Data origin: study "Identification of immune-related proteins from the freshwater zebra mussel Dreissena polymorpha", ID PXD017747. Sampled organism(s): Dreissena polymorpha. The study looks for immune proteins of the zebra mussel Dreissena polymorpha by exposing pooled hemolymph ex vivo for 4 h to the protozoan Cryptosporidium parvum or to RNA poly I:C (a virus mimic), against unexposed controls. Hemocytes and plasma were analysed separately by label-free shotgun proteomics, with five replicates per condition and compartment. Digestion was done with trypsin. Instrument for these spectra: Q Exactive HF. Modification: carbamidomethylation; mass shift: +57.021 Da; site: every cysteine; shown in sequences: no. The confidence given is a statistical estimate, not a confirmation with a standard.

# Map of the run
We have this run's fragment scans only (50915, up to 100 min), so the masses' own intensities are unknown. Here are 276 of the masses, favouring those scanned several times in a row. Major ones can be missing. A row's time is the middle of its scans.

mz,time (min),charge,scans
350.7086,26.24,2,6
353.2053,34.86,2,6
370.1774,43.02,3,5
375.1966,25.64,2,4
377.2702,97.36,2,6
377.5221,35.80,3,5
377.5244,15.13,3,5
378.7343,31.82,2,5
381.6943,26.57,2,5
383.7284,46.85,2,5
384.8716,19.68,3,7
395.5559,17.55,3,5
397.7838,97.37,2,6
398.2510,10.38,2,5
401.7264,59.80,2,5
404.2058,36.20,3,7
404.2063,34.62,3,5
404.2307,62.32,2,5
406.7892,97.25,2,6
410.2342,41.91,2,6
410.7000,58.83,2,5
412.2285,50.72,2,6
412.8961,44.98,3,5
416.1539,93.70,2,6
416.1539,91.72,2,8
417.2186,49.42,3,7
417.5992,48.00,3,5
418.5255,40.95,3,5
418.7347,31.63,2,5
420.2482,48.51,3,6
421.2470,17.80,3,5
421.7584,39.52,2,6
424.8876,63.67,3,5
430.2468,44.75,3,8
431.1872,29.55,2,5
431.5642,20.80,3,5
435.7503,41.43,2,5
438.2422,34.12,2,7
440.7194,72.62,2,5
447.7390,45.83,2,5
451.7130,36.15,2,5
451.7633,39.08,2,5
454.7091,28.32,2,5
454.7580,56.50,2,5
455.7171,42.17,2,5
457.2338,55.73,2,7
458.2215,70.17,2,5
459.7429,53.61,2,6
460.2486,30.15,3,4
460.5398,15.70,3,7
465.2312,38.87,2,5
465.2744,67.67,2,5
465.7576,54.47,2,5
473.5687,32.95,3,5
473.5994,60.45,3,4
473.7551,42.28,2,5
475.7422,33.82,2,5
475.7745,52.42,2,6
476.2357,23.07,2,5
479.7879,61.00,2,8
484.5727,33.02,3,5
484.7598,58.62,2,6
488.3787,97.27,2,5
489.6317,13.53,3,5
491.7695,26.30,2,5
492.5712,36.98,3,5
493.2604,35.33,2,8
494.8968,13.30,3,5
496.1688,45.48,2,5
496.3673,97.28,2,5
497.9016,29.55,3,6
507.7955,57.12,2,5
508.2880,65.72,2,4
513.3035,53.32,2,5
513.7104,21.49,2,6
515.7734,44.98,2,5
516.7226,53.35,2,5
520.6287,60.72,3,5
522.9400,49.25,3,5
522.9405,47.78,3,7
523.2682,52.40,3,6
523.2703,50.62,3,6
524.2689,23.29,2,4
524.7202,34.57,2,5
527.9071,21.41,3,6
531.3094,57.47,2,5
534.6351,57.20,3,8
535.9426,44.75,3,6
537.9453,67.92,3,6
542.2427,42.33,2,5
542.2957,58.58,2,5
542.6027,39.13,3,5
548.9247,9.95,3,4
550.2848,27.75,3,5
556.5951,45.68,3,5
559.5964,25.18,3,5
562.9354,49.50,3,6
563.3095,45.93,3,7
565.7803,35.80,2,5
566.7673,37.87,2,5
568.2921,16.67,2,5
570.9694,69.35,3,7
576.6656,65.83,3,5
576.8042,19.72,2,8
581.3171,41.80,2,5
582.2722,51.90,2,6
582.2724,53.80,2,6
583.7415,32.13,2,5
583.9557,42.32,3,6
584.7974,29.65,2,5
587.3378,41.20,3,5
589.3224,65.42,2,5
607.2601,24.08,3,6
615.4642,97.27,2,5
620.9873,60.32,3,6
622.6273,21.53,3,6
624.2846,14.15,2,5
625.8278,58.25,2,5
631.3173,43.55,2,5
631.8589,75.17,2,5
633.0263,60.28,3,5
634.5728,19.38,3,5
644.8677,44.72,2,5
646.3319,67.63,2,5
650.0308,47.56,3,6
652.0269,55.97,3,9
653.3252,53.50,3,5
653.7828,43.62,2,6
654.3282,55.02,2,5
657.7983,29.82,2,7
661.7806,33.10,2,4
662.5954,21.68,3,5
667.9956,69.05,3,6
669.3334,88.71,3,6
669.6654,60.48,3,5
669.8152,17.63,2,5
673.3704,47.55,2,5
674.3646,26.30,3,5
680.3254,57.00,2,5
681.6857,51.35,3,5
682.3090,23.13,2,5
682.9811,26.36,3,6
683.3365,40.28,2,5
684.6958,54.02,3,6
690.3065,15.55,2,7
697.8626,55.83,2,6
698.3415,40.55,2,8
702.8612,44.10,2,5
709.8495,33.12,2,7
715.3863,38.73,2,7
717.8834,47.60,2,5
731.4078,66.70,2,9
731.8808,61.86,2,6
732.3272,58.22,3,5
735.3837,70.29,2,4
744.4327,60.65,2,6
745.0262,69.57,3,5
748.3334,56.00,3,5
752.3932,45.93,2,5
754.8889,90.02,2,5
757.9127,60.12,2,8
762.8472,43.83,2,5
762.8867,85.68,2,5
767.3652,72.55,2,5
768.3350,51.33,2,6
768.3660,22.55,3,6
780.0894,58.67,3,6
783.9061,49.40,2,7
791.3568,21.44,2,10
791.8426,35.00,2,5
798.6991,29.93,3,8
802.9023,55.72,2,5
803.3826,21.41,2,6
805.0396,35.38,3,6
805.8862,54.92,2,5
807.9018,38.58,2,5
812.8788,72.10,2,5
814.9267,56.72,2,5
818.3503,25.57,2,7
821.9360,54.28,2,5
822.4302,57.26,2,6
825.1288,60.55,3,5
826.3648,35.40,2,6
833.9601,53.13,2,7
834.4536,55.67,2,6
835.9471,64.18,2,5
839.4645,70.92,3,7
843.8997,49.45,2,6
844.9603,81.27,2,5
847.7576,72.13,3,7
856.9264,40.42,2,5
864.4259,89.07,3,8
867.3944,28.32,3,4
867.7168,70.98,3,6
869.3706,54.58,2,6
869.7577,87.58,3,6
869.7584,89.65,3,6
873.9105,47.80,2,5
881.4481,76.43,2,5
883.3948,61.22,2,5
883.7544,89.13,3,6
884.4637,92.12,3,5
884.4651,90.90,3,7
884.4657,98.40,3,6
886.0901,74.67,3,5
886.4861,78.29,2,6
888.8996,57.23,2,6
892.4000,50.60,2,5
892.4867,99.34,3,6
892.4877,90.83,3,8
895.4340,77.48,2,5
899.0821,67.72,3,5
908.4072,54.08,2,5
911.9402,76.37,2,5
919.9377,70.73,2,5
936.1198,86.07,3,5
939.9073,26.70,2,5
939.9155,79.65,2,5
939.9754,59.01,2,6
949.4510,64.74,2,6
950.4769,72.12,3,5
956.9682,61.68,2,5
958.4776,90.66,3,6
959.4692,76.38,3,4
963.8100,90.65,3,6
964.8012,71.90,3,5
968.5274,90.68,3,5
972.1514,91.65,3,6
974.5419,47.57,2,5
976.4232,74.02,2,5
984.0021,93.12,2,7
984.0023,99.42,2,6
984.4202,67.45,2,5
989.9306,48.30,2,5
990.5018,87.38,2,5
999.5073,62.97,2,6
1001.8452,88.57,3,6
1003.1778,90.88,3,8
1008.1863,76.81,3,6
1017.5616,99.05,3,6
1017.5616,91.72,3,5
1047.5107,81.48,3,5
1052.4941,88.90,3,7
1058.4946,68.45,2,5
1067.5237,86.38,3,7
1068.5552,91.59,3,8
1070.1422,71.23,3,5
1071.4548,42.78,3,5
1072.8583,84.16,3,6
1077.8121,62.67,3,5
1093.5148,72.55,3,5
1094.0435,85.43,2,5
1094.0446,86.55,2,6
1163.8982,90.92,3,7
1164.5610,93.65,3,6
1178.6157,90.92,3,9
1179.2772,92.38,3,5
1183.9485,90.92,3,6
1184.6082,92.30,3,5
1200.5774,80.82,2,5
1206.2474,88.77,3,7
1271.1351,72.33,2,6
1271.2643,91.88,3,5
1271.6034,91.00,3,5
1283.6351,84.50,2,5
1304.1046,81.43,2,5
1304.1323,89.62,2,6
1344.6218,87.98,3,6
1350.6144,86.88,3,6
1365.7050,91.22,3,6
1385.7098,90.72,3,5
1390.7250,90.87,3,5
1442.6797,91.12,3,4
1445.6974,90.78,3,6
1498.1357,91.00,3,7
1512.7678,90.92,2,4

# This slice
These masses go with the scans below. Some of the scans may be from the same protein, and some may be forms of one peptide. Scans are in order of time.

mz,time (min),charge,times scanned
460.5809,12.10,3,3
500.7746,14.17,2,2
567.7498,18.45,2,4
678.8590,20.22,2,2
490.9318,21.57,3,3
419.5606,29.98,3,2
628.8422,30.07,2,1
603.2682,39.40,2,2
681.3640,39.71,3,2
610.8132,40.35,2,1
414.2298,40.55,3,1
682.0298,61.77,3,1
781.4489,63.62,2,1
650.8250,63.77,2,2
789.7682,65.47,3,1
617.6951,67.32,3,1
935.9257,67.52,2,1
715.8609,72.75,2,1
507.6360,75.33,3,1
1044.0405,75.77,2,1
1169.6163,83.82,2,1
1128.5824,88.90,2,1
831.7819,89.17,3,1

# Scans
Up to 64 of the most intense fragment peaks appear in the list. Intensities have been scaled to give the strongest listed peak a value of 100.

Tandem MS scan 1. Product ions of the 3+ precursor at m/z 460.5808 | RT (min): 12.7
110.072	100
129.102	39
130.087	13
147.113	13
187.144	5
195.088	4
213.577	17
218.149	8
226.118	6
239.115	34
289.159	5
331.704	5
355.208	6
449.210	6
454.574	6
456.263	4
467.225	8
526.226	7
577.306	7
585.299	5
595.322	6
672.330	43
Assigned peaks:
ion	m/z
y1 +K	147.113
y2 +A	218.149
y3 +H	355.208
y5 +ET	585.299
y6 +S	672.330
b2 +HT	239.115
b4 +LD	467.225
b5 +K	595.322
y1-18	129.102
y1-17	130.087
b4-18	449.210
b5-18	577.306
b5-18^2	289.159
parent-18^3	454.574
H immonium	110.072
Candidate: HTLDKISETHAK - 99%

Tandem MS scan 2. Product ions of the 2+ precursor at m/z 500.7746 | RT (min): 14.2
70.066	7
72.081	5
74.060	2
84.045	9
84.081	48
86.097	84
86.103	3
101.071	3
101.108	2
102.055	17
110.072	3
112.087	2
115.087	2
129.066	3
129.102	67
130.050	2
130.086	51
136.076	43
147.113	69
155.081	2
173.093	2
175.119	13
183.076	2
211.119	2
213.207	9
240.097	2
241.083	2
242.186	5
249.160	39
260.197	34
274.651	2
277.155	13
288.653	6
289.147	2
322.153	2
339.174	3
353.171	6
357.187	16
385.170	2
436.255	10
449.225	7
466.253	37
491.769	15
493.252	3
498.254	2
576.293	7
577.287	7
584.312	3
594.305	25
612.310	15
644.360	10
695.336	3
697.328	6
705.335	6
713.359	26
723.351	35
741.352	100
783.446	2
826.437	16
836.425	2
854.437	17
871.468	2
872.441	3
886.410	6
Assigned peaks: -
Candidate: no peptide assigned

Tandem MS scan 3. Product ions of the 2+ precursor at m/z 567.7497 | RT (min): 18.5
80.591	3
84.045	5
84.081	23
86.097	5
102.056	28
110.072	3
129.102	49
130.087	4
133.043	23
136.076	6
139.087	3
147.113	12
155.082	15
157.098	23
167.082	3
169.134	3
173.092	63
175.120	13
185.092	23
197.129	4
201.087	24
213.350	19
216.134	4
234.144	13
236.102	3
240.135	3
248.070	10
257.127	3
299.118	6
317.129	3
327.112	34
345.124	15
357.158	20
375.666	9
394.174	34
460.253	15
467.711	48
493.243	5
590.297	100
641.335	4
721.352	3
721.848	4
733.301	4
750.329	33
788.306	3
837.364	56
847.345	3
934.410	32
Assigned peaks:
ion	m/z
y1 +K	147.113
y2 +S	234.144
y3 +C	394.174
y4 +V	493.243
y5 +P	590.297
y6 +C	750.329
y6^2	375.666
y7 +S	837.364
y8 +P	934.410
y8^2	467.711
b2 +AE	201.087
y1-18	129.102
y1-17	130.087
y2-18	216.134
y6-17	733.301
a2	173.092
PS-28 internal	157.098
PS-18 internal	167.082
PV-28 internal	169.134
PS internal	185.092
PV internal	197.129
SC internal	248.070
PSC-18 internal	327.112
PSC internal	345.124
CPV internal	357.158
E-18 immonium	84.045
K-17 immonium	84.081
E immonium	102.056
C(cam) immonium	133.043
Candidate: AEPSCPVCSK - 99%

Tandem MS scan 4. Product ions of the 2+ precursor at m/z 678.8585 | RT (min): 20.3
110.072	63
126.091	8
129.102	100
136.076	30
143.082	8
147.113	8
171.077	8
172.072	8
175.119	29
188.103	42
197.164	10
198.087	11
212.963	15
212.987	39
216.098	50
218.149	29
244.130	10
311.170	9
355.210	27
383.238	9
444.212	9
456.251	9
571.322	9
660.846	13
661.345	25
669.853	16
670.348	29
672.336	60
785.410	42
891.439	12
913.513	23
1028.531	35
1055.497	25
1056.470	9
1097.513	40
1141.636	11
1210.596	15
Assigned peaks:
ion	m/z
y1 +K	147.113
y2 +A	218.149
y3 +H	355.210
y4 +T	456.251
y6 +SE	672.336
y7 +I	785.410
y8 +K	913.513
y9 +D	1028.531
y10 +L	1141.636
y10^2	571.322
b2 +NT	216.098
b4 +LD	444.212
b11	1210.596
y1-18	129.102
b2-18	198.087
b3-18	311.170
a2	188.103
parent-18^2	669.853
parent-17^2	670.348
DK internal	244.130
H immonium	110.072
Candidate: NTLDKISETHAK - 99%

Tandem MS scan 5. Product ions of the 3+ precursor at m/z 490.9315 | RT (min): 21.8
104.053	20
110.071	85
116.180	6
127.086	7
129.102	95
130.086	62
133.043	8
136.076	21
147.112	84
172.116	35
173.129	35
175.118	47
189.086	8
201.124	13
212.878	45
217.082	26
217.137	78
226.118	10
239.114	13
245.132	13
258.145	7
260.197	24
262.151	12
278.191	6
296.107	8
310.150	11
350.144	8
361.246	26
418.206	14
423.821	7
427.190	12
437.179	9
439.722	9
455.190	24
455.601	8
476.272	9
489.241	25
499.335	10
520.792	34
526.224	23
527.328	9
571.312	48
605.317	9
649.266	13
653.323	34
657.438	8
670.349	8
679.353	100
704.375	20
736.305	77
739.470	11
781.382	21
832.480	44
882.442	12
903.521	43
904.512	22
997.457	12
Assigned peaks:
ion	m/z
y1 +K	147.112
y2 +L	260.197
y3 +T	361.246
y4 +D	476.272
y5 +E	605.317
y6 +V	704.375
y7 +K	832.480
y8 +A	903.521
y9^2 +H	520.792
y10^2 +T	571.312
y12^2 +SE	679.353
b2 +IS	201.124
y1-18	129.102
y1-17	130.086
y12-18^2	670.349
a2	173.129
SE-28 internal	189.086
SE internal	217.082
TH internal	239.114
THA internal	310.150
SETH internal	455.190
H immonium	110.071
Candidate: ISETHAKVEDTLK - 99%

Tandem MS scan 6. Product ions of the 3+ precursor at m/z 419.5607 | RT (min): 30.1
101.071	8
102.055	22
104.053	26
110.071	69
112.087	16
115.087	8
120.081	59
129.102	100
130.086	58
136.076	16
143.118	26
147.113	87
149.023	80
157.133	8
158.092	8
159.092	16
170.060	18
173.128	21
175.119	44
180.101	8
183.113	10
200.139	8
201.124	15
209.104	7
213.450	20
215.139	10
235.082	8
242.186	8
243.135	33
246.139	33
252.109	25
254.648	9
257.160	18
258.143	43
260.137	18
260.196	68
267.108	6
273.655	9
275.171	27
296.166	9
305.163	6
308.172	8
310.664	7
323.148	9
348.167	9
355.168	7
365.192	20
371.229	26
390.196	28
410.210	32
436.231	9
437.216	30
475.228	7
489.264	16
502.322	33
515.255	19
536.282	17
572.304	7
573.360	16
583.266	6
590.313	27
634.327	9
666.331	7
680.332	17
Assigned peaks:
ion	m/z
y1 +K	147.113
y2 +I	260.196
y4 +LE	502.322
y5 +A	573.360
b3 +LNH	365.192
b4 +A	436.231
b5 +M[+15.9949]	583.266
y1-18	129.102
y1-17	130.086
y2-18	242.186
y3-18	371.229
b3-17	348.167
a2	200.139
NHA internal	323.148
E immonium	102.055
M immonium	104.053
H immonium	110.071
Candidate: LNHAM[+15.9949]TALEIK - 99%

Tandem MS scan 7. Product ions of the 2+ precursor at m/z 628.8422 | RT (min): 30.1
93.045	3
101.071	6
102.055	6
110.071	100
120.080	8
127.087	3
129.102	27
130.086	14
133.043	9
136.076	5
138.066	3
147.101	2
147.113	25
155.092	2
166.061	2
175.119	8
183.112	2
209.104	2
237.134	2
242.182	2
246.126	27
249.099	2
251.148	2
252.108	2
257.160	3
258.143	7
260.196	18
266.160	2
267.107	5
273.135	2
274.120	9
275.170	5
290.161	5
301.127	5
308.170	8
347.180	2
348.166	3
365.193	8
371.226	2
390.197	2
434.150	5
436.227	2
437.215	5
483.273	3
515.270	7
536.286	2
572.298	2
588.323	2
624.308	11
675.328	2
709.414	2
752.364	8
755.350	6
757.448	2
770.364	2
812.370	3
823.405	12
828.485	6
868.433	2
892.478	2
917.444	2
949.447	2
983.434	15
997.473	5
Same neutral mass as scan 6, at another charge and at about the same time. Recurring here: scan 6's b3, b4, y1 and y2.
Assigned peaks:
ion	m/z
y1 +K	147.113
y2 +I	260.196
y8	892.478
y9^2 +H	515.270
y10^2 +N	572.298
b3 +LNH	365.193
b4 +A	436.227
b7 +M[+15.9949]TA	755.350
b8 +L	868.433
b9 +E	997.473
y1-18	129.102
y1-17	130.086
y3-18	371.226
y7-64	757.448
y8-64	828.485
y9-64^2	483.273
b3-18	347.180
b3-17	348.166
HA internal	209.104
NH internal	252.108
E immonium	102.055
H immonium	110.071
Candidate: LNHAM[+15.9949]TALEIK - 90%
Likely interfering peptide: GIHEVMTVDQK (2+), giving y2 275.170, b3 308.170, y3 390.197, b4 437.215, b5 536.286

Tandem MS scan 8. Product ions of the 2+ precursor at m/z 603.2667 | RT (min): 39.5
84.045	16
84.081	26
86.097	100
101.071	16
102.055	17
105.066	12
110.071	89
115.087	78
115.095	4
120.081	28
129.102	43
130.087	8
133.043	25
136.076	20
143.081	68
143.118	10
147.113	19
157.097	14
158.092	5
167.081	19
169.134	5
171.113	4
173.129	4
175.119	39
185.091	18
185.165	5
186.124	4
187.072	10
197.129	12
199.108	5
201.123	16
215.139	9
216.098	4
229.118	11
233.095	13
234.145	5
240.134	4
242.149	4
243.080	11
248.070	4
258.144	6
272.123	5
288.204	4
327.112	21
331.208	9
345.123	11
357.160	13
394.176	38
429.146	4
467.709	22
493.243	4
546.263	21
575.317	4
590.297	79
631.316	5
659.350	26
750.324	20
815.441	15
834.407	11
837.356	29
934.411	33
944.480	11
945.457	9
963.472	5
Relative to scan 3, this peptide measures about 71.03 Da heavier. The peaks in common include that scan's y2, y3, y4, y5, y6, y7, y8 and y8^2. Shifted by that mass: that scan's b2 to 272.123 (b3 here).
Assigned peaks:
ion	m/z
y1 +K	147.113
y2 +S	234.145
y3 +C	394.176
y4 +V	493.243
y5 +P	590.297
y6 +C	750.324
y7 +S	837.356
y8 +P	934.411
y8^2	467.709
b2 +AA	143.081
b3 +E	272.123
y1-18	129.102
y1-17	130.087
a2	115.087
PSC-18 internal	327.112
PSC internal	345.123
CPV internal	357.160
E-18 immonium	84.045
K-17 immonium	84.081
E immonium	102.055
C(cam) immonium	133.043
Candidate: AAEPSCPVCSK - 99%

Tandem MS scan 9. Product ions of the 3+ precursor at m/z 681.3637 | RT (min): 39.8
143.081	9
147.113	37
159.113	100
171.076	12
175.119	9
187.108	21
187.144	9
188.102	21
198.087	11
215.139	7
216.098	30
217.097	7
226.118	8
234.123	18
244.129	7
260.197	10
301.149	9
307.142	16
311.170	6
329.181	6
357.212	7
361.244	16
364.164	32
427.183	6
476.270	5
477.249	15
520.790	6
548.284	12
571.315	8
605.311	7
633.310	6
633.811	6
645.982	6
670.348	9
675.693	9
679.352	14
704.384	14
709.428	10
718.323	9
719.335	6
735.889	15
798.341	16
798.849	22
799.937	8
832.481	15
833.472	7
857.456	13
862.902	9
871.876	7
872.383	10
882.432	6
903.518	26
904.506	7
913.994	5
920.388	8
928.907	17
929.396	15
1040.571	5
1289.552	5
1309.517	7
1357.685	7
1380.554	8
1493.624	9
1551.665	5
Against scan 5, this peptide measures about 571.30 Da heavier. Recurring here: scan 5's y4, y5, y6, y7, y8, y9^2, y10^2 and y12^2.
Assigned peaks:
ion	m/z
y1 +K	147.113
y2 +L	260.197
y3 +T	361.244
y4 +D	476.270
y5 +E	605.311
y6 +V	704.384
y7 +K	832.481
y8 +A	903.518
y9 +H	1040.571
y9^2	520.790
y10^2 +T	571.315
y12 +SE	1357.685
y12^2	679.352
y13^2 +I	735.889
y14^2 +K	799.937
y15^2 +D	857.456
y16^2 +L	913.994
b2 +NT	216.098
b3 +L	329.181
y12-18^2	670.348
b2-18	198.087
b3-18	311.170
b4-17	427.183
a2	188.102
parent-17^3	675.693
LDK internal	357.212
Candidate: NTLDKISETHAKVEDTLK - 99%
Likely interfering peptide: SVNFCEEDRQTEALGCK (3+), giving b2 187.108, b3 301.149, y2 307.142, y3 364.164, y4 477.249, y5 548.284

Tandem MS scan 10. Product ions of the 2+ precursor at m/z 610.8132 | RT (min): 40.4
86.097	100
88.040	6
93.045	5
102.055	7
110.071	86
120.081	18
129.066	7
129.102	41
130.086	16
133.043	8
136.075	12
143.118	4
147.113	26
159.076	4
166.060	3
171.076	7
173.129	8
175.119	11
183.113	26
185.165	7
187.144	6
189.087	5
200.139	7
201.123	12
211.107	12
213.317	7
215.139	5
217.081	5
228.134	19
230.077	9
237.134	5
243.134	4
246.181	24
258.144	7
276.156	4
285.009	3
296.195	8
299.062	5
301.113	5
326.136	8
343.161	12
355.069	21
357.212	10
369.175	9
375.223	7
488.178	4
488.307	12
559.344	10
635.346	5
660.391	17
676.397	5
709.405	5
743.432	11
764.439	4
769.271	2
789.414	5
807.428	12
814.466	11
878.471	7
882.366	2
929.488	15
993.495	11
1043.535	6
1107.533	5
Assigned peaks:
ion	m/z
y1 +K	147.113
y2 +V	246.181
y3 +E	375.223
y4 +L	488.307
y5 +A	559.344
y6 +T	660.391
y7 +M[+15.9949]	807.428
y8 +A	878.471
y9 +D	993.495
y10 +N	1107.533
b2 +LN	228.134
b3 +D	343.161
y1-18	129.102
y1-17	130.086
y3-18	357.212
y7-64	743.432
y7-18	789.414
y8-64	814.466
y9-64	929.488
y10-64	1043.535
b2-17	211.107
b3-17	326.136
a2	200.139
LE-28 internal	215.139
ND internal	230.077
LE internal	243.134
NDA internal	301.113
L/I immonium	86.097
D immonium	88.040
E immonium	102.055
Candidate: LNDAM[+15.9949]TALEVK - 99%

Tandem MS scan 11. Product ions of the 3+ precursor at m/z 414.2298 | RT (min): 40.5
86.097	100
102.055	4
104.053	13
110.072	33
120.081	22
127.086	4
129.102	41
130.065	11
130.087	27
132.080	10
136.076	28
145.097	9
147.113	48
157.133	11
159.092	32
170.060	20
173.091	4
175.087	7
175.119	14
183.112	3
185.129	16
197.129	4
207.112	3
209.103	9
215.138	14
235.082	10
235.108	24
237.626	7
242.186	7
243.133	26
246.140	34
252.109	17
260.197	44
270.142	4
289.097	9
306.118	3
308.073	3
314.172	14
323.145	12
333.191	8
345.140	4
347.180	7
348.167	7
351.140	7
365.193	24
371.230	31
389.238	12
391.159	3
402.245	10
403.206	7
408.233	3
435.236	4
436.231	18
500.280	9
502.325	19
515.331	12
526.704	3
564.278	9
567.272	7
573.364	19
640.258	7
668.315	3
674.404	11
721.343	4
Compared with scan 6, this peptide measures about 15.99 Da lighter. Recurring here: that scan's b3, b4, y1, y2, y4 and y5. Shifted by that mass: scan 6's b5 to 567.272.
Assigned peaks:
ion	m/z
y1 +K	147.113
y2 +I	260.197
y3 +E	389.238
y4 +L	502.325
y5 +A	573.364
y6 +T	674.404
b3 +LNH	365.193
b4 +A	436.231
b5 +M	567.272
b6 +T	668.315
y1-18	129.102
y1-17	130.087
y2-18	242.186
y3-18	371.230
b3-18	347.180
b3-17	348.167
b7-18	721.343
parent-18^3	408.233
TA-28 internal	145.097
AL-28 internal	157.133
TA internal	173.091
AL internal	185.129
HA internal	209.103
LE-28 internal	215.138
LE internal	243.133
NH internal	252.109
ALE internal	314.172
NHA internal	323.145
L/I immonium	86.097
E immonium	102.055
M immonium	104.053
H immonium	110.072
Candidate: LNHAMTALEIK - 99%

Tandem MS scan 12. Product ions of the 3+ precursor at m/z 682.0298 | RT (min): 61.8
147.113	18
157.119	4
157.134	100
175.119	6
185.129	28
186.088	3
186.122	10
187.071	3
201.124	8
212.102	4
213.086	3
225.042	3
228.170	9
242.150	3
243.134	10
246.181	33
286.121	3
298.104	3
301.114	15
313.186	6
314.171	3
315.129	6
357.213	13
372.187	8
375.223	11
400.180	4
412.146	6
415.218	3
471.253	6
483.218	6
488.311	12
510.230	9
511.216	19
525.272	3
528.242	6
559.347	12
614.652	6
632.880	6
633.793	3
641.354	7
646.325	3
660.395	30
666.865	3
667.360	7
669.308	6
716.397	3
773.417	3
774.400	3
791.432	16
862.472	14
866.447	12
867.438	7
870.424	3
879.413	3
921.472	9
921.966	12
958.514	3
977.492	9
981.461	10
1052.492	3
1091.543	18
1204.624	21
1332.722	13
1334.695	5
Against scan 10, the neutral mass is about 823.46 Da heavier. Shared peaks include scan 10's y1, y2, y3, y4, y5 and y6.
Assigned peaks:
ion	m/z
y1 +K	147.113
y2 +V	246.181
y3 +E	375.223
y4 +L	488.311
y5 +A	559.347
y6 +T	660.395
y7 +M	791.432
y8 +A	862.472
y9 +D	977.492
y10 +N	1091.543
y11 +L	1204.624
y12 +K	1332.722
y12^2	666.865
y13^2 +V	716.397
y14^2 +N	773.417
y16^2 +GE	866.447
b2 +AI	185.129
b3 +Q	313.186
y2-18	228.170
y3-18	357.213
y7-17	774.400
y17-18^2	921.472
y17-17^2	921.966
a2	157.134
QG internal	186.088
GE internal	187.071
IQ internal	242.150
LE internal	243.134
GEN internal	301.114
ALE internal	314.171
QGE internal	315.129
GENV internal	400.180
TALE internal	415.218
ENVK internal	471.253
Candidate: AIQGENVKLNDAMTALEVK - 99%

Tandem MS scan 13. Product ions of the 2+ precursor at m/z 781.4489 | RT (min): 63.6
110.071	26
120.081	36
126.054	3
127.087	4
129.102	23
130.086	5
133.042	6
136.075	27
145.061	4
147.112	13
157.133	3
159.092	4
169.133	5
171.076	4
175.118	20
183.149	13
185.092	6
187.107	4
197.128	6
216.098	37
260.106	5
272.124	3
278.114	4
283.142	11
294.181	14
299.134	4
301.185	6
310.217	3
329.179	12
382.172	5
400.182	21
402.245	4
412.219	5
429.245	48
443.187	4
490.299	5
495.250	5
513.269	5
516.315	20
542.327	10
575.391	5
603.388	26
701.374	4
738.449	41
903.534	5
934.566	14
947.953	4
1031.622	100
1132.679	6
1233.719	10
Assigned peaks:
ion	m/z
y1 +K	147.112
y4 +PGQ	429.245
y5 +L	542.327
y7 +PV	738.449
y9 +PV	934.566
y10 +P	1031.622
y10^2	516.315
y11 +T	1132.679
y12 +T	1233.719
b2 +SG	145.061
b3 +A	216.098
b4 +I	329.179
y1-18	129.102
y1-17	130.086
b5-18	412.219
b6-18	513.269
a4	301.185
PV-28 internal	169.133
PV internal	197.128
PPV internal	294.181
PPVPV internal	490.299
PPVPVL internal	603.388
Candidate: SGAITTPPVPVLPGQK - 99%

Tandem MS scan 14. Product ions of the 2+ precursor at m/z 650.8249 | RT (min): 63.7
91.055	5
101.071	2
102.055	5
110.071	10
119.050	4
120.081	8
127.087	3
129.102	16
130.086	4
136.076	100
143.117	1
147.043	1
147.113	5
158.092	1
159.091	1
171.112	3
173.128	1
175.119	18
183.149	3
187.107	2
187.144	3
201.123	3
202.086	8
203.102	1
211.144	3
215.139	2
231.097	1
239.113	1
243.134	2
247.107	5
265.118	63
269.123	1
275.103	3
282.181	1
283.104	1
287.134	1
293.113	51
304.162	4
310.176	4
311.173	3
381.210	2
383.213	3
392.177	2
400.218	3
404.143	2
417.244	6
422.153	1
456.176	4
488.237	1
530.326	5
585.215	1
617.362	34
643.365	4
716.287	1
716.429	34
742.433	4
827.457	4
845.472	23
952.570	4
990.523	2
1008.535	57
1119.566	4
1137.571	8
Assigned peaks:
ion	m/z
y1 +R	175.119
y2 +E	304.162
y3 +L	417.244
y4 +L	530.326
y5 +S	617.362
y6 +V	716.429
y7 +E	845.472
y8 +Y	1008.535
y9 +E	1137.571
b2 +YE	293.113
b3 +Y	456.176
b4 +E	585.215
y1-17	158.092
y2-17	287.134
y3-17	400.218
y7-18	827.457
y8-18	990.523
y9-18	1119.566
b2-18	275.103
a2	265.118
SL-28 internal	173.128
VS internal	187.107
SL internal	201.123
LE-28 internal	215.139
LE internal	243.134
EYE-18 internal	404.143
EYE internal	422.153
E immonium	102.055
Y immonium	136.076
Candidate: YEYEVSLLER - 99%

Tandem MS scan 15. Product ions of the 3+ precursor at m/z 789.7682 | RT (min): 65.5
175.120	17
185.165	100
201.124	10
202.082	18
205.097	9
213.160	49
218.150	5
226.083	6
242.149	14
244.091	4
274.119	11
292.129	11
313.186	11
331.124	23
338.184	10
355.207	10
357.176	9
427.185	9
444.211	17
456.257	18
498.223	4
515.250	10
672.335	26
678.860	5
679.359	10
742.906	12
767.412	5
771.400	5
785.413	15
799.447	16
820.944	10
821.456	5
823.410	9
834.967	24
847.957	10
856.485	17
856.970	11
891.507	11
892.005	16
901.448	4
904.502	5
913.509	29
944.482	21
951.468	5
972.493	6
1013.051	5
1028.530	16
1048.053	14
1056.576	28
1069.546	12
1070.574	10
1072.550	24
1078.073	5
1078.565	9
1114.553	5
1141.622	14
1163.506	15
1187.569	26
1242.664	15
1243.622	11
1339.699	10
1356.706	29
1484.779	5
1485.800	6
Assigned peaks: -
Candidate: none found

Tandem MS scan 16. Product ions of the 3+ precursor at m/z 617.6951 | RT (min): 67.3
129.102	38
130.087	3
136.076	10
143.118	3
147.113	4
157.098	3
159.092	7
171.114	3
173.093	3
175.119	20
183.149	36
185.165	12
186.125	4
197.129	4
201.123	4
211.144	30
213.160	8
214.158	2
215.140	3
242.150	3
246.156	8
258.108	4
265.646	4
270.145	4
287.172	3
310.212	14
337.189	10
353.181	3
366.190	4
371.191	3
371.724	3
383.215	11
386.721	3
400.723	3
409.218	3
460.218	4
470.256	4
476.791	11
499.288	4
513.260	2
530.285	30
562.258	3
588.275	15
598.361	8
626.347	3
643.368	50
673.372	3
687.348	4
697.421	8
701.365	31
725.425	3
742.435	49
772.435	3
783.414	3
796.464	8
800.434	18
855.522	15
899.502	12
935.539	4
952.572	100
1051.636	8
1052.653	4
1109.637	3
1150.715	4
Assigned peaks:
ion	m/z
y1 +R	175.119
y2 +A	246.156
y3 +H	383.215
y4 +F	530.285
y4^2	265.646
y5 +I	643.368
y6 +V	742.435
y6^2	371.724
y7 +L	855.522
y8 +P	952.572
y8^2	476.791
y9 +V	1051.636
y10 +V	1150.715
b4	460.218
b5 +Q	588.275
b6 +I	701.365
b7 +V	800.434
b7^2	400.723
b8 +V	899.502
b10 +PL	1109.637
y3-17	366.190
y4-17	513.260
y5-17	626.347
y8-17	935.539
b7-17	783.414
a6	673.372
a7	772.435
PL-28 internal	183.149
IV-28 internal	185.165
VP internal	197.129
PL internal	211.144
IV internal	213.160
QI internal	242.150
EQ internal	258.108
VPL internal	310.212
EQI-18 internal	353.181
EQI internal	371.191
KEQI internal	499.288
Candidate: AMKEQIVVPLVIFHAR - 99%

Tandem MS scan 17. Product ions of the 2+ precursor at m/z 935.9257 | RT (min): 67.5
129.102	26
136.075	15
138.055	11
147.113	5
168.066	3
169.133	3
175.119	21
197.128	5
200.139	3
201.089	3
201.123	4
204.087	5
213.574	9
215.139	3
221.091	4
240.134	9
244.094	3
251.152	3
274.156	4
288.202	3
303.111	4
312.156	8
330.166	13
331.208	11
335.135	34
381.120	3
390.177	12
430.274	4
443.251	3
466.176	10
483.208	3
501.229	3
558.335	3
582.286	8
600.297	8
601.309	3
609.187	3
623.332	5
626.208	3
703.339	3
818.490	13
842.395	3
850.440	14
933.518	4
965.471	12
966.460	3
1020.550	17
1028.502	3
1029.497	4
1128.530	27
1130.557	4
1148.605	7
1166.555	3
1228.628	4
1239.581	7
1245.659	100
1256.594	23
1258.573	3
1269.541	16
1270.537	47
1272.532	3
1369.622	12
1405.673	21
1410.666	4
Assigned peaks:
ion	m/z
y1 +R	175.119
y3 +GV	331.208
y4 +V	430.274
y5 +Q	558.335
y7 +FL	818.490
y8 +D	933.518
y9 +S	1020.550
y10 +Q	1148.605
y11 +P	1245.659
y11^2	623.332
y12 +C	1405.673
y12^2	703.339
b2 +YG	221.091
b3 +N	335.135
b4 +M	466.176
b5 +C	626.208
y11-17	1228.628
b5-17	609.187
GNM internal	303.111
Y immonium	136.075
Candidate: YGNMCPQSDFLQVGVR - 90%

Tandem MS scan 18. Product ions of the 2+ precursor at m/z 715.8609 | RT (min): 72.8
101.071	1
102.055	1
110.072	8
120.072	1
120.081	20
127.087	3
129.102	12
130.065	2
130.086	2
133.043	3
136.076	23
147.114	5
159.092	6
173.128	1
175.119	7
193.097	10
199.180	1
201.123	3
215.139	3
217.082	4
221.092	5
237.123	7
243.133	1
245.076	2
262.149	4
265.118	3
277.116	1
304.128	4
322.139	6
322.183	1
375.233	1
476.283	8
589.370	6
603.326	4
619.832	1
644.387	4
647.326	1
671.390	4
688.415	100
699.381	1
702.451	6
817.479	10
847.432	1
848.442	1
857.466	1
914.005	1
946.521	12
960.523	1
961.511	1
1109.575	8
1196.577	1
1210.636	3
Assigned peaks:
ion	m/z
y1 +R	175.119
y2 +S	262.149
y3 +I	375.233
y4 +T	476.283
y5 +I	589.370
y6 +L	702.451
y7 +D	817.479
y8 +E	946.521
y9 +Y	1109.575
y10 +T	1210.636
b2 +GY	221.092
b3 +T	322.139
b3-18	304.128
a2	193.097
E immonium	102.055
Y immonium	136.076
Candidate: GYTYEDLITISR - 99%

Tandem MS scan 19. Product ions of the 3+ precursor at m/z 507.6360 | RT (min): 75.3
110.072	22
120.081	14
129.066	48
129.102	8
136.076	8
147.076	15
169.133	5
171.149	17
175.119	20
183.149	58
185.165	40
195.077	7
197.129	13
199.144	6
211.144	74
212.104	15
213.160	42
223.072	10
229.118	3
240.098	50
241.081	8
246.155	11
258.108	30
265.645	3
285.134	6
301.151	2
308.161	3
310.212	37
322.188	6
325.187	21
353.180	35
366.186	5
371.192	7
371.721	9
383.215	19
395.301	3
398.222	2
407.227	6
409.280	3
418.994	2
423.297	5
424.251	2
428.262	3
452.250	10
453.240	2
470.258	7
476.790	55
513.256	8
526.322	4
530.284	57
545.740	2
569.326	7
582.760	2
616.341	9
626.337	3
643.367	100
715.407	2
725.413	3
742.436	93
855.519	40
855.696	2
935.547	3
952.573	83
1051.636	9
Compared with scan 16, this peptide measures about 330.18 Da lighter. Recurring here: that scan's y4^2, y5, y6, y6^2, y7, y8, y8^2 and y9. Moved by the same mass: that scan's b6 to 371.192 (b3 here), b7 to 470.258 (b4 here), b8 to 569.326 (b5 here).
Assigned peaks:
ion	m/z
y1 +R	175.119
y2 +A	246.155
y3 +H	383.215
y4 +F	530.284
y4^2	265.645
y5 +I	643.367
y5^2	322.188
y6 +V	742.436
y6^2	371.721
y7 +L	855.519
y7^2	428.262
y8 +P	952.573
y8^2	476.790
y9 +V	1051.636
y9^2	526.322
b2 +EQ	258.108
b3 +I	371.192
b4 +V	470.258
b5 +V	569.326
y3-17	366.186
y4-17	513.256
y5-17	626.337
y6-17	725.413
y8-17	935.547
b2-18	240.098
b2-17	241.081
b3-18	353.180
b4-18	452.250
VP-28 internal	169.133
VV-28 internal	171.149
PL-28 internal	183.149
IV-28 internal	185.165
VP internal	197.129
VV internal	199.144
PL internal	211.144
IV internal	213.160
FH internal	285.134
VPL internal	310.212
IVVP internal	409.280
PLVI internal	423.297
H immonium	110.072
F immonium	120.081
Candidate: EQIVVPLVIFHAR - 99%

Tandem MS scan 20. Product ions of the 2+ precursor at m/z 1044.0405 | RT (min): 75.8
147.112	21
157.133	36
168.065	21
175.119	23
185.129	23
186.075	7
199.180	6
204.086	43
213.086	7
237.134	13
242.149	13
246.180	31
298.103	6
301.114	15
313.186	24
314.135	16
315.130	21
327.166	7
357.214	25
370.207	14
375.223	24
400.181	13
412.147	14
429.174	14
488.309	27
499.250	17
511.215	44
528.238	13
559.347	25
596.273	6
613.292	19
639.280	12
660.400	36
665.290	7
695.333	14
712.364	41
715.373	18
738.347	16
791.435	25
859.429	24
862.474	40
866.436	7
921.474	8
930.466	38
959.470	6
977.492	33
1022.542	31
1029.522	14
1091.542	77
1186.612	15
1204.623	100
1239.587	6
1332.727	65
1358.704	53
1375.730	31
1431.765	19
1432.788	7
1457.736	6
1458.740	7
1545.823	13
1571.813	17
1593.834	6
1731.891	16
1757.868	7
Against scan 12, this peptide measures about 43.00 Da heavier. Shared peaks include scan 12's y4, y5, y6, y7, y8, y9, y10 and y11. Shifted by that mass: that scan's y12 to 1375.730.
Assigned peaks:
ion	m/z
y1 +K	147.112
y2 +V	246.180
y3 +E	375.223
y4 +L	488.309
y5 +A	559.347
y6 +T	660.400
y7 +M	791.435
y8 +A	862.474
y9 +D	977.492
y10 +N	1091.542
y11 +L	1204.623
y12 +K[+43.0058]	1375.730
y15^2 +ENV	859.429
b2 +AI	185.129
b3 +Q	313.186
b4 +G	370.207
b5 +E	499.250
b6 +N	613.292
b7 +V	712.364
b17^2	921.474
y3-18	357.214
y9-18	959.470
y11-18	1186.612
y12-17	1358.704
y14-17	1571.813
y16-17	1757.868
b6-17	596.273
b7-17	695.333
b8-17	866.436
a2	157.133
IQ internal	242.149
GEN internal	301.114
QGE internal	315.130
GENV internal	400.181
QGEN internal	429.174
Candidate: AIQGENVK[+43.0058]LNDAMTALEVK - 90%

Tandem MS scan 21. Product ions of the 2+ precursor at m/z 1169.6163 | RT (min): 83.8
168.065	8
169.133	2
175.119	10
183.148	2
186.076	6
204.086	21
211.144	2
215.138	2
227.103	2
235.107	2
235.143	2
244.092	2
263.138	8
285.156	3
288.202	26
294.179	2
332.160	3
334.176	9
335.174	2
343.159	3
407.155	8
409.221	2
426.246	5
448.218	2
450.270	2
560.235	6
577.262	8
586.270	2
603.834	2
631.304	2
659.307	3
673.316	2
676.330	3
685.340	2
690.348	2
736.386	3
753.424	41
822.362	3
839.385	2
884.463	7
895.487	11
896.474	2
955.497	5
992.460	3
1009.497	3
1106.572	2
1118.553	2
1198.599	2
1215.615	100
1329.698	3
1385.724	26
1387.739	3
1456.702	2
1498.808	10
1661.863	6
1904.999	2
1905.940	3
Assigned peaks:
ion	m/z
y1 +R	175.119
y2 +L	288.202
y7	753.424
y8 +M	884.463
y9 +A	955.497
y11 +PY	1215.615
y13 +GI	1385.724
y14 +L	1498.808
y15 +Y	1661.863
b2 +VY	263.138
b3 +A	334.176
b6 +VNE	676.330
b7 +Y	839.385
b9 +LG	1009.497
y11-17	1198.599
b6-17	659.307
b7-17	822.362
a2	235.143
IP-28 internal	183.148
IP internal	211.144
YA internal	235.107
NE internal	244.092
AVN internal	285.156
PPV internal	294.179
PYA internal	332.160
VNE internal	343.159
NEY internal	407.155
YAVN internal	448.218
Candidate: VYAVNEYLGIPYAMPPVGDLR selected as M+1 - 90%

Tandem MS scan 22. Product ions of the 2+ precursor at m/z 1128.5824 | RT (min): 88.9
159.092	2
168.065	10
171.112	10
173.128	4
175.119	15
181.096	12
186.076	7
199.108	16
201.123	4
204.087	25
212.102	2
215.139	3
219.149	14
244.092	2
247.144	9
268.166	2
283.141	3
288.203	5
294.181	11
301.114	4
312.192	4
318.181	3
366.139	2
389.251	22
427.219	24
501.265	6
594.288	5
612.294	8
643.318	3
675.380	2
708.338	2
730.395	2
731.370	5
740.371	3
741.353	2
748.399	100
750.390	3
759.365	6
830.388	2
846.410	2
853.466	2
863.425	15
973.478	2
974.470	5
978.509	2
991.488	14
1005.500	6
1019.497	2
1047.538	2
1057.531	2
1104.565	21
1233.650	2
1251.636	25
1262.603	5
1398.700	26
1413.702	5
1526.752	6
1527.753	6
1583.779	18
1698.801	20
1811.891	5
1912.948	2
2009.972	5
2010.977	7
Assigned peaks:
ion	m/z
y1 +R	175.119
y2 +L	288.203
y3 +T	389.251
y6 +PFD	748.399
y7 +D	863.425
y8 +Q	991.488
y9 +L	1104.565
y10 +F	1251.636
y11 +F	1398.700
y12 +Q	1526.752
y13 +G	1583.779
y14 +D	1698.801
y15 +I	1811.891
y16 +T	1912.948
y17 +P	2009.972
b2 +FV	247.144
b9	1005.500
y6-18	730.395
y6-17	731.370
y7-17	846.410
y8-18	973.478
y8-17	974.470
a2	219.149
PT-28 internal	171.112
PT-18 internal	181.096
PT internal	199.108
TI internal	215.139
QD internal	244.092
PTI-18 internal	294.181
DGQ internal	301.114
PTI internal	312.192
PTID internal	427.219
PTIDGQ internal	612.294
y12 isotope	1527.753
y17 isotope	2010.977
Candidate: FVPTIDGQFFLQDPFDTLR - 90%

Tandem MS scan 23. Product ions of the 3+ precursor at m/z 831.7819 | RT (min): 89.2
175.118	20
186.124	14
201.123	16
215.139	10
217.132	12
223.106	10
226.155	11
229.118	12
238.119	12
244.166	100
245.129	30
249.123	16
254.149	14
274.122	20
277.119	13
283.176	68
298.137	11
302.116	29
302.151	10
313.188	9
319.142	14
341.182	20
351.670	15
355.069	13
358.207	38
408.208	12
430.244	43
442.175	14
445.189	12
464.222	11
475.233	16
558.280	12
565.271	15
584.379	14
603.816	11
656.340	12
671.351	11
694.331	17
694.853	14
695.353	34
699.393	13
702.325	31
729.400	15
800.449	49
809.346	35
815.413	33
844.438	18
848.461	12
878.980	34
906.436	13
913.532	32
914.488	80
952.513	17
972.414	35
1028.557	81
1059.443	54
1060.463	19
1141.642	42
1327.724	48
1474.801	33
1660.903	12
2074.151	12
Assigned peaks: -
Candidate: unknown

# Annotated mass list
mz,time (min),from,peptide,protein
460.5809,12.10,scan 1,HTLDKISETHAK,a variant or close relative of C1q domain-containing protein (A0A9D3Y3L1)
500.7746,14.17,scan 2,unknown,-
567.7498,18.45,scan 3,AEPSCPVCSK,C1q domain-containing protein (A0A9D3Y3L1)
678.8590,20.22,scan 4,NTLDKISETHAK,C1q domain-containing protein (A0A9D3Y3L1)
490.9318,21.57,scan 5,ISETHAKVEDTLK,C1q domain-containing protein (A0A9D3Y3L1)
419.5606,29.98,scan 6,LNHAM[+15.9949]TALEIK,C1q domain-containing protein (A0A9D3Y3L1)
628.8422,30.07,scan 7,LNHAM[+15.9949]TALEIK,C1q domain-containing protein (A0A9D3Y3L1)
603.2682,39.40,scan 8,AAEPSCPVCSK,C1q domain-containing protein (A0A9D3Y3L1)
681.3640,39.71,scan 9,NTLDKISETHAKVEDTLK,C1q domain-containing protein (A0A9D3Y3L1)
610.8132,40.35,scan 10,LNDAM[+15.9949]TALEVK,a variant or close relative of C1q domain-containing protein (A0A9D3Y3L1)
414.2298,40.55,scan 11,LNHAMTALEIK,C1q domain-containing protein (A0A9D3Y3L1)
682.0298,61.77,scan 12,AIQGENVKLNDAMTALEVK,a variant or close relative of C1q domain-containing protein (A0A9D3Y3L1)
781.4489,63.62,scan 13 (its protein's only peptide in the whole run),SGAITTPPVPVLPGQK,Uncharacterized protein (A0A9D4IDZ2) (rests on one peptide)
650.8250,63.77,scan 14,YEYEVSLLER,a variant or close relative of C1q domain-containing protein (A0A9D3Y3L1)
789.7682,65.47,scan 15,unknown,-
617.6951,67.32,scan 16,AMKEQIVVPLVIFHAR,C1q domain-containing protein (A0A9D3Y3L1)
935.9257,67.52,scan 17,YGNMCPQSDFLQVGVR,Carboxylic ester hydrolase (A0A9D4N4U1)
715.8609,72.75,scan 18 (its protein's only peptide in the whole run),GYTYEDLITISR,Acireductone dioxygenase (A0A9D3YY07) (rests on one peptide)
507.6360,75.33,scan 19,EQIVVPLVIFHAR,C1q domain-containing protein (A0A9D3Y3L1)
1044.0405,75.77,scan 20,AIQGENVK[+43.0058]LNDAMTALEVK,a variant or close relative of C1q domain-containing protein (A0A9D3Y3L1)
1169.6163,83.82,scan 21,VYAVNEYLGIPYAMPPVGDLR selected as M+1,Carboxylic ester hydrolase (A0A9D4N4U1)
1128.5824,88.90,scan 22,FVPTIDGQFFLQDPFDTLR,Carboxylic ester hydrolase (A0A9D4N4U1)
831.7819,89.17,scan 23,unknown,-

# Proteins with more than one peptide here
- Scans 1, 3, 4, 5, 6, 7, 8, 9, 10, 11, 12, 14, 16, 19 and 20: 12 peptides of C1q domain-containing protein (DPMN_192642, A0A9D3Y3L1) or of its close relatives.
- Scans 17, 21 and 22: 3 peptides of Carboxylic ester hydrolase (DPMN_011865, A0A9D4N4U1). These scans cover residues 49-69, 88-103 and 306-324 of its 614 residues.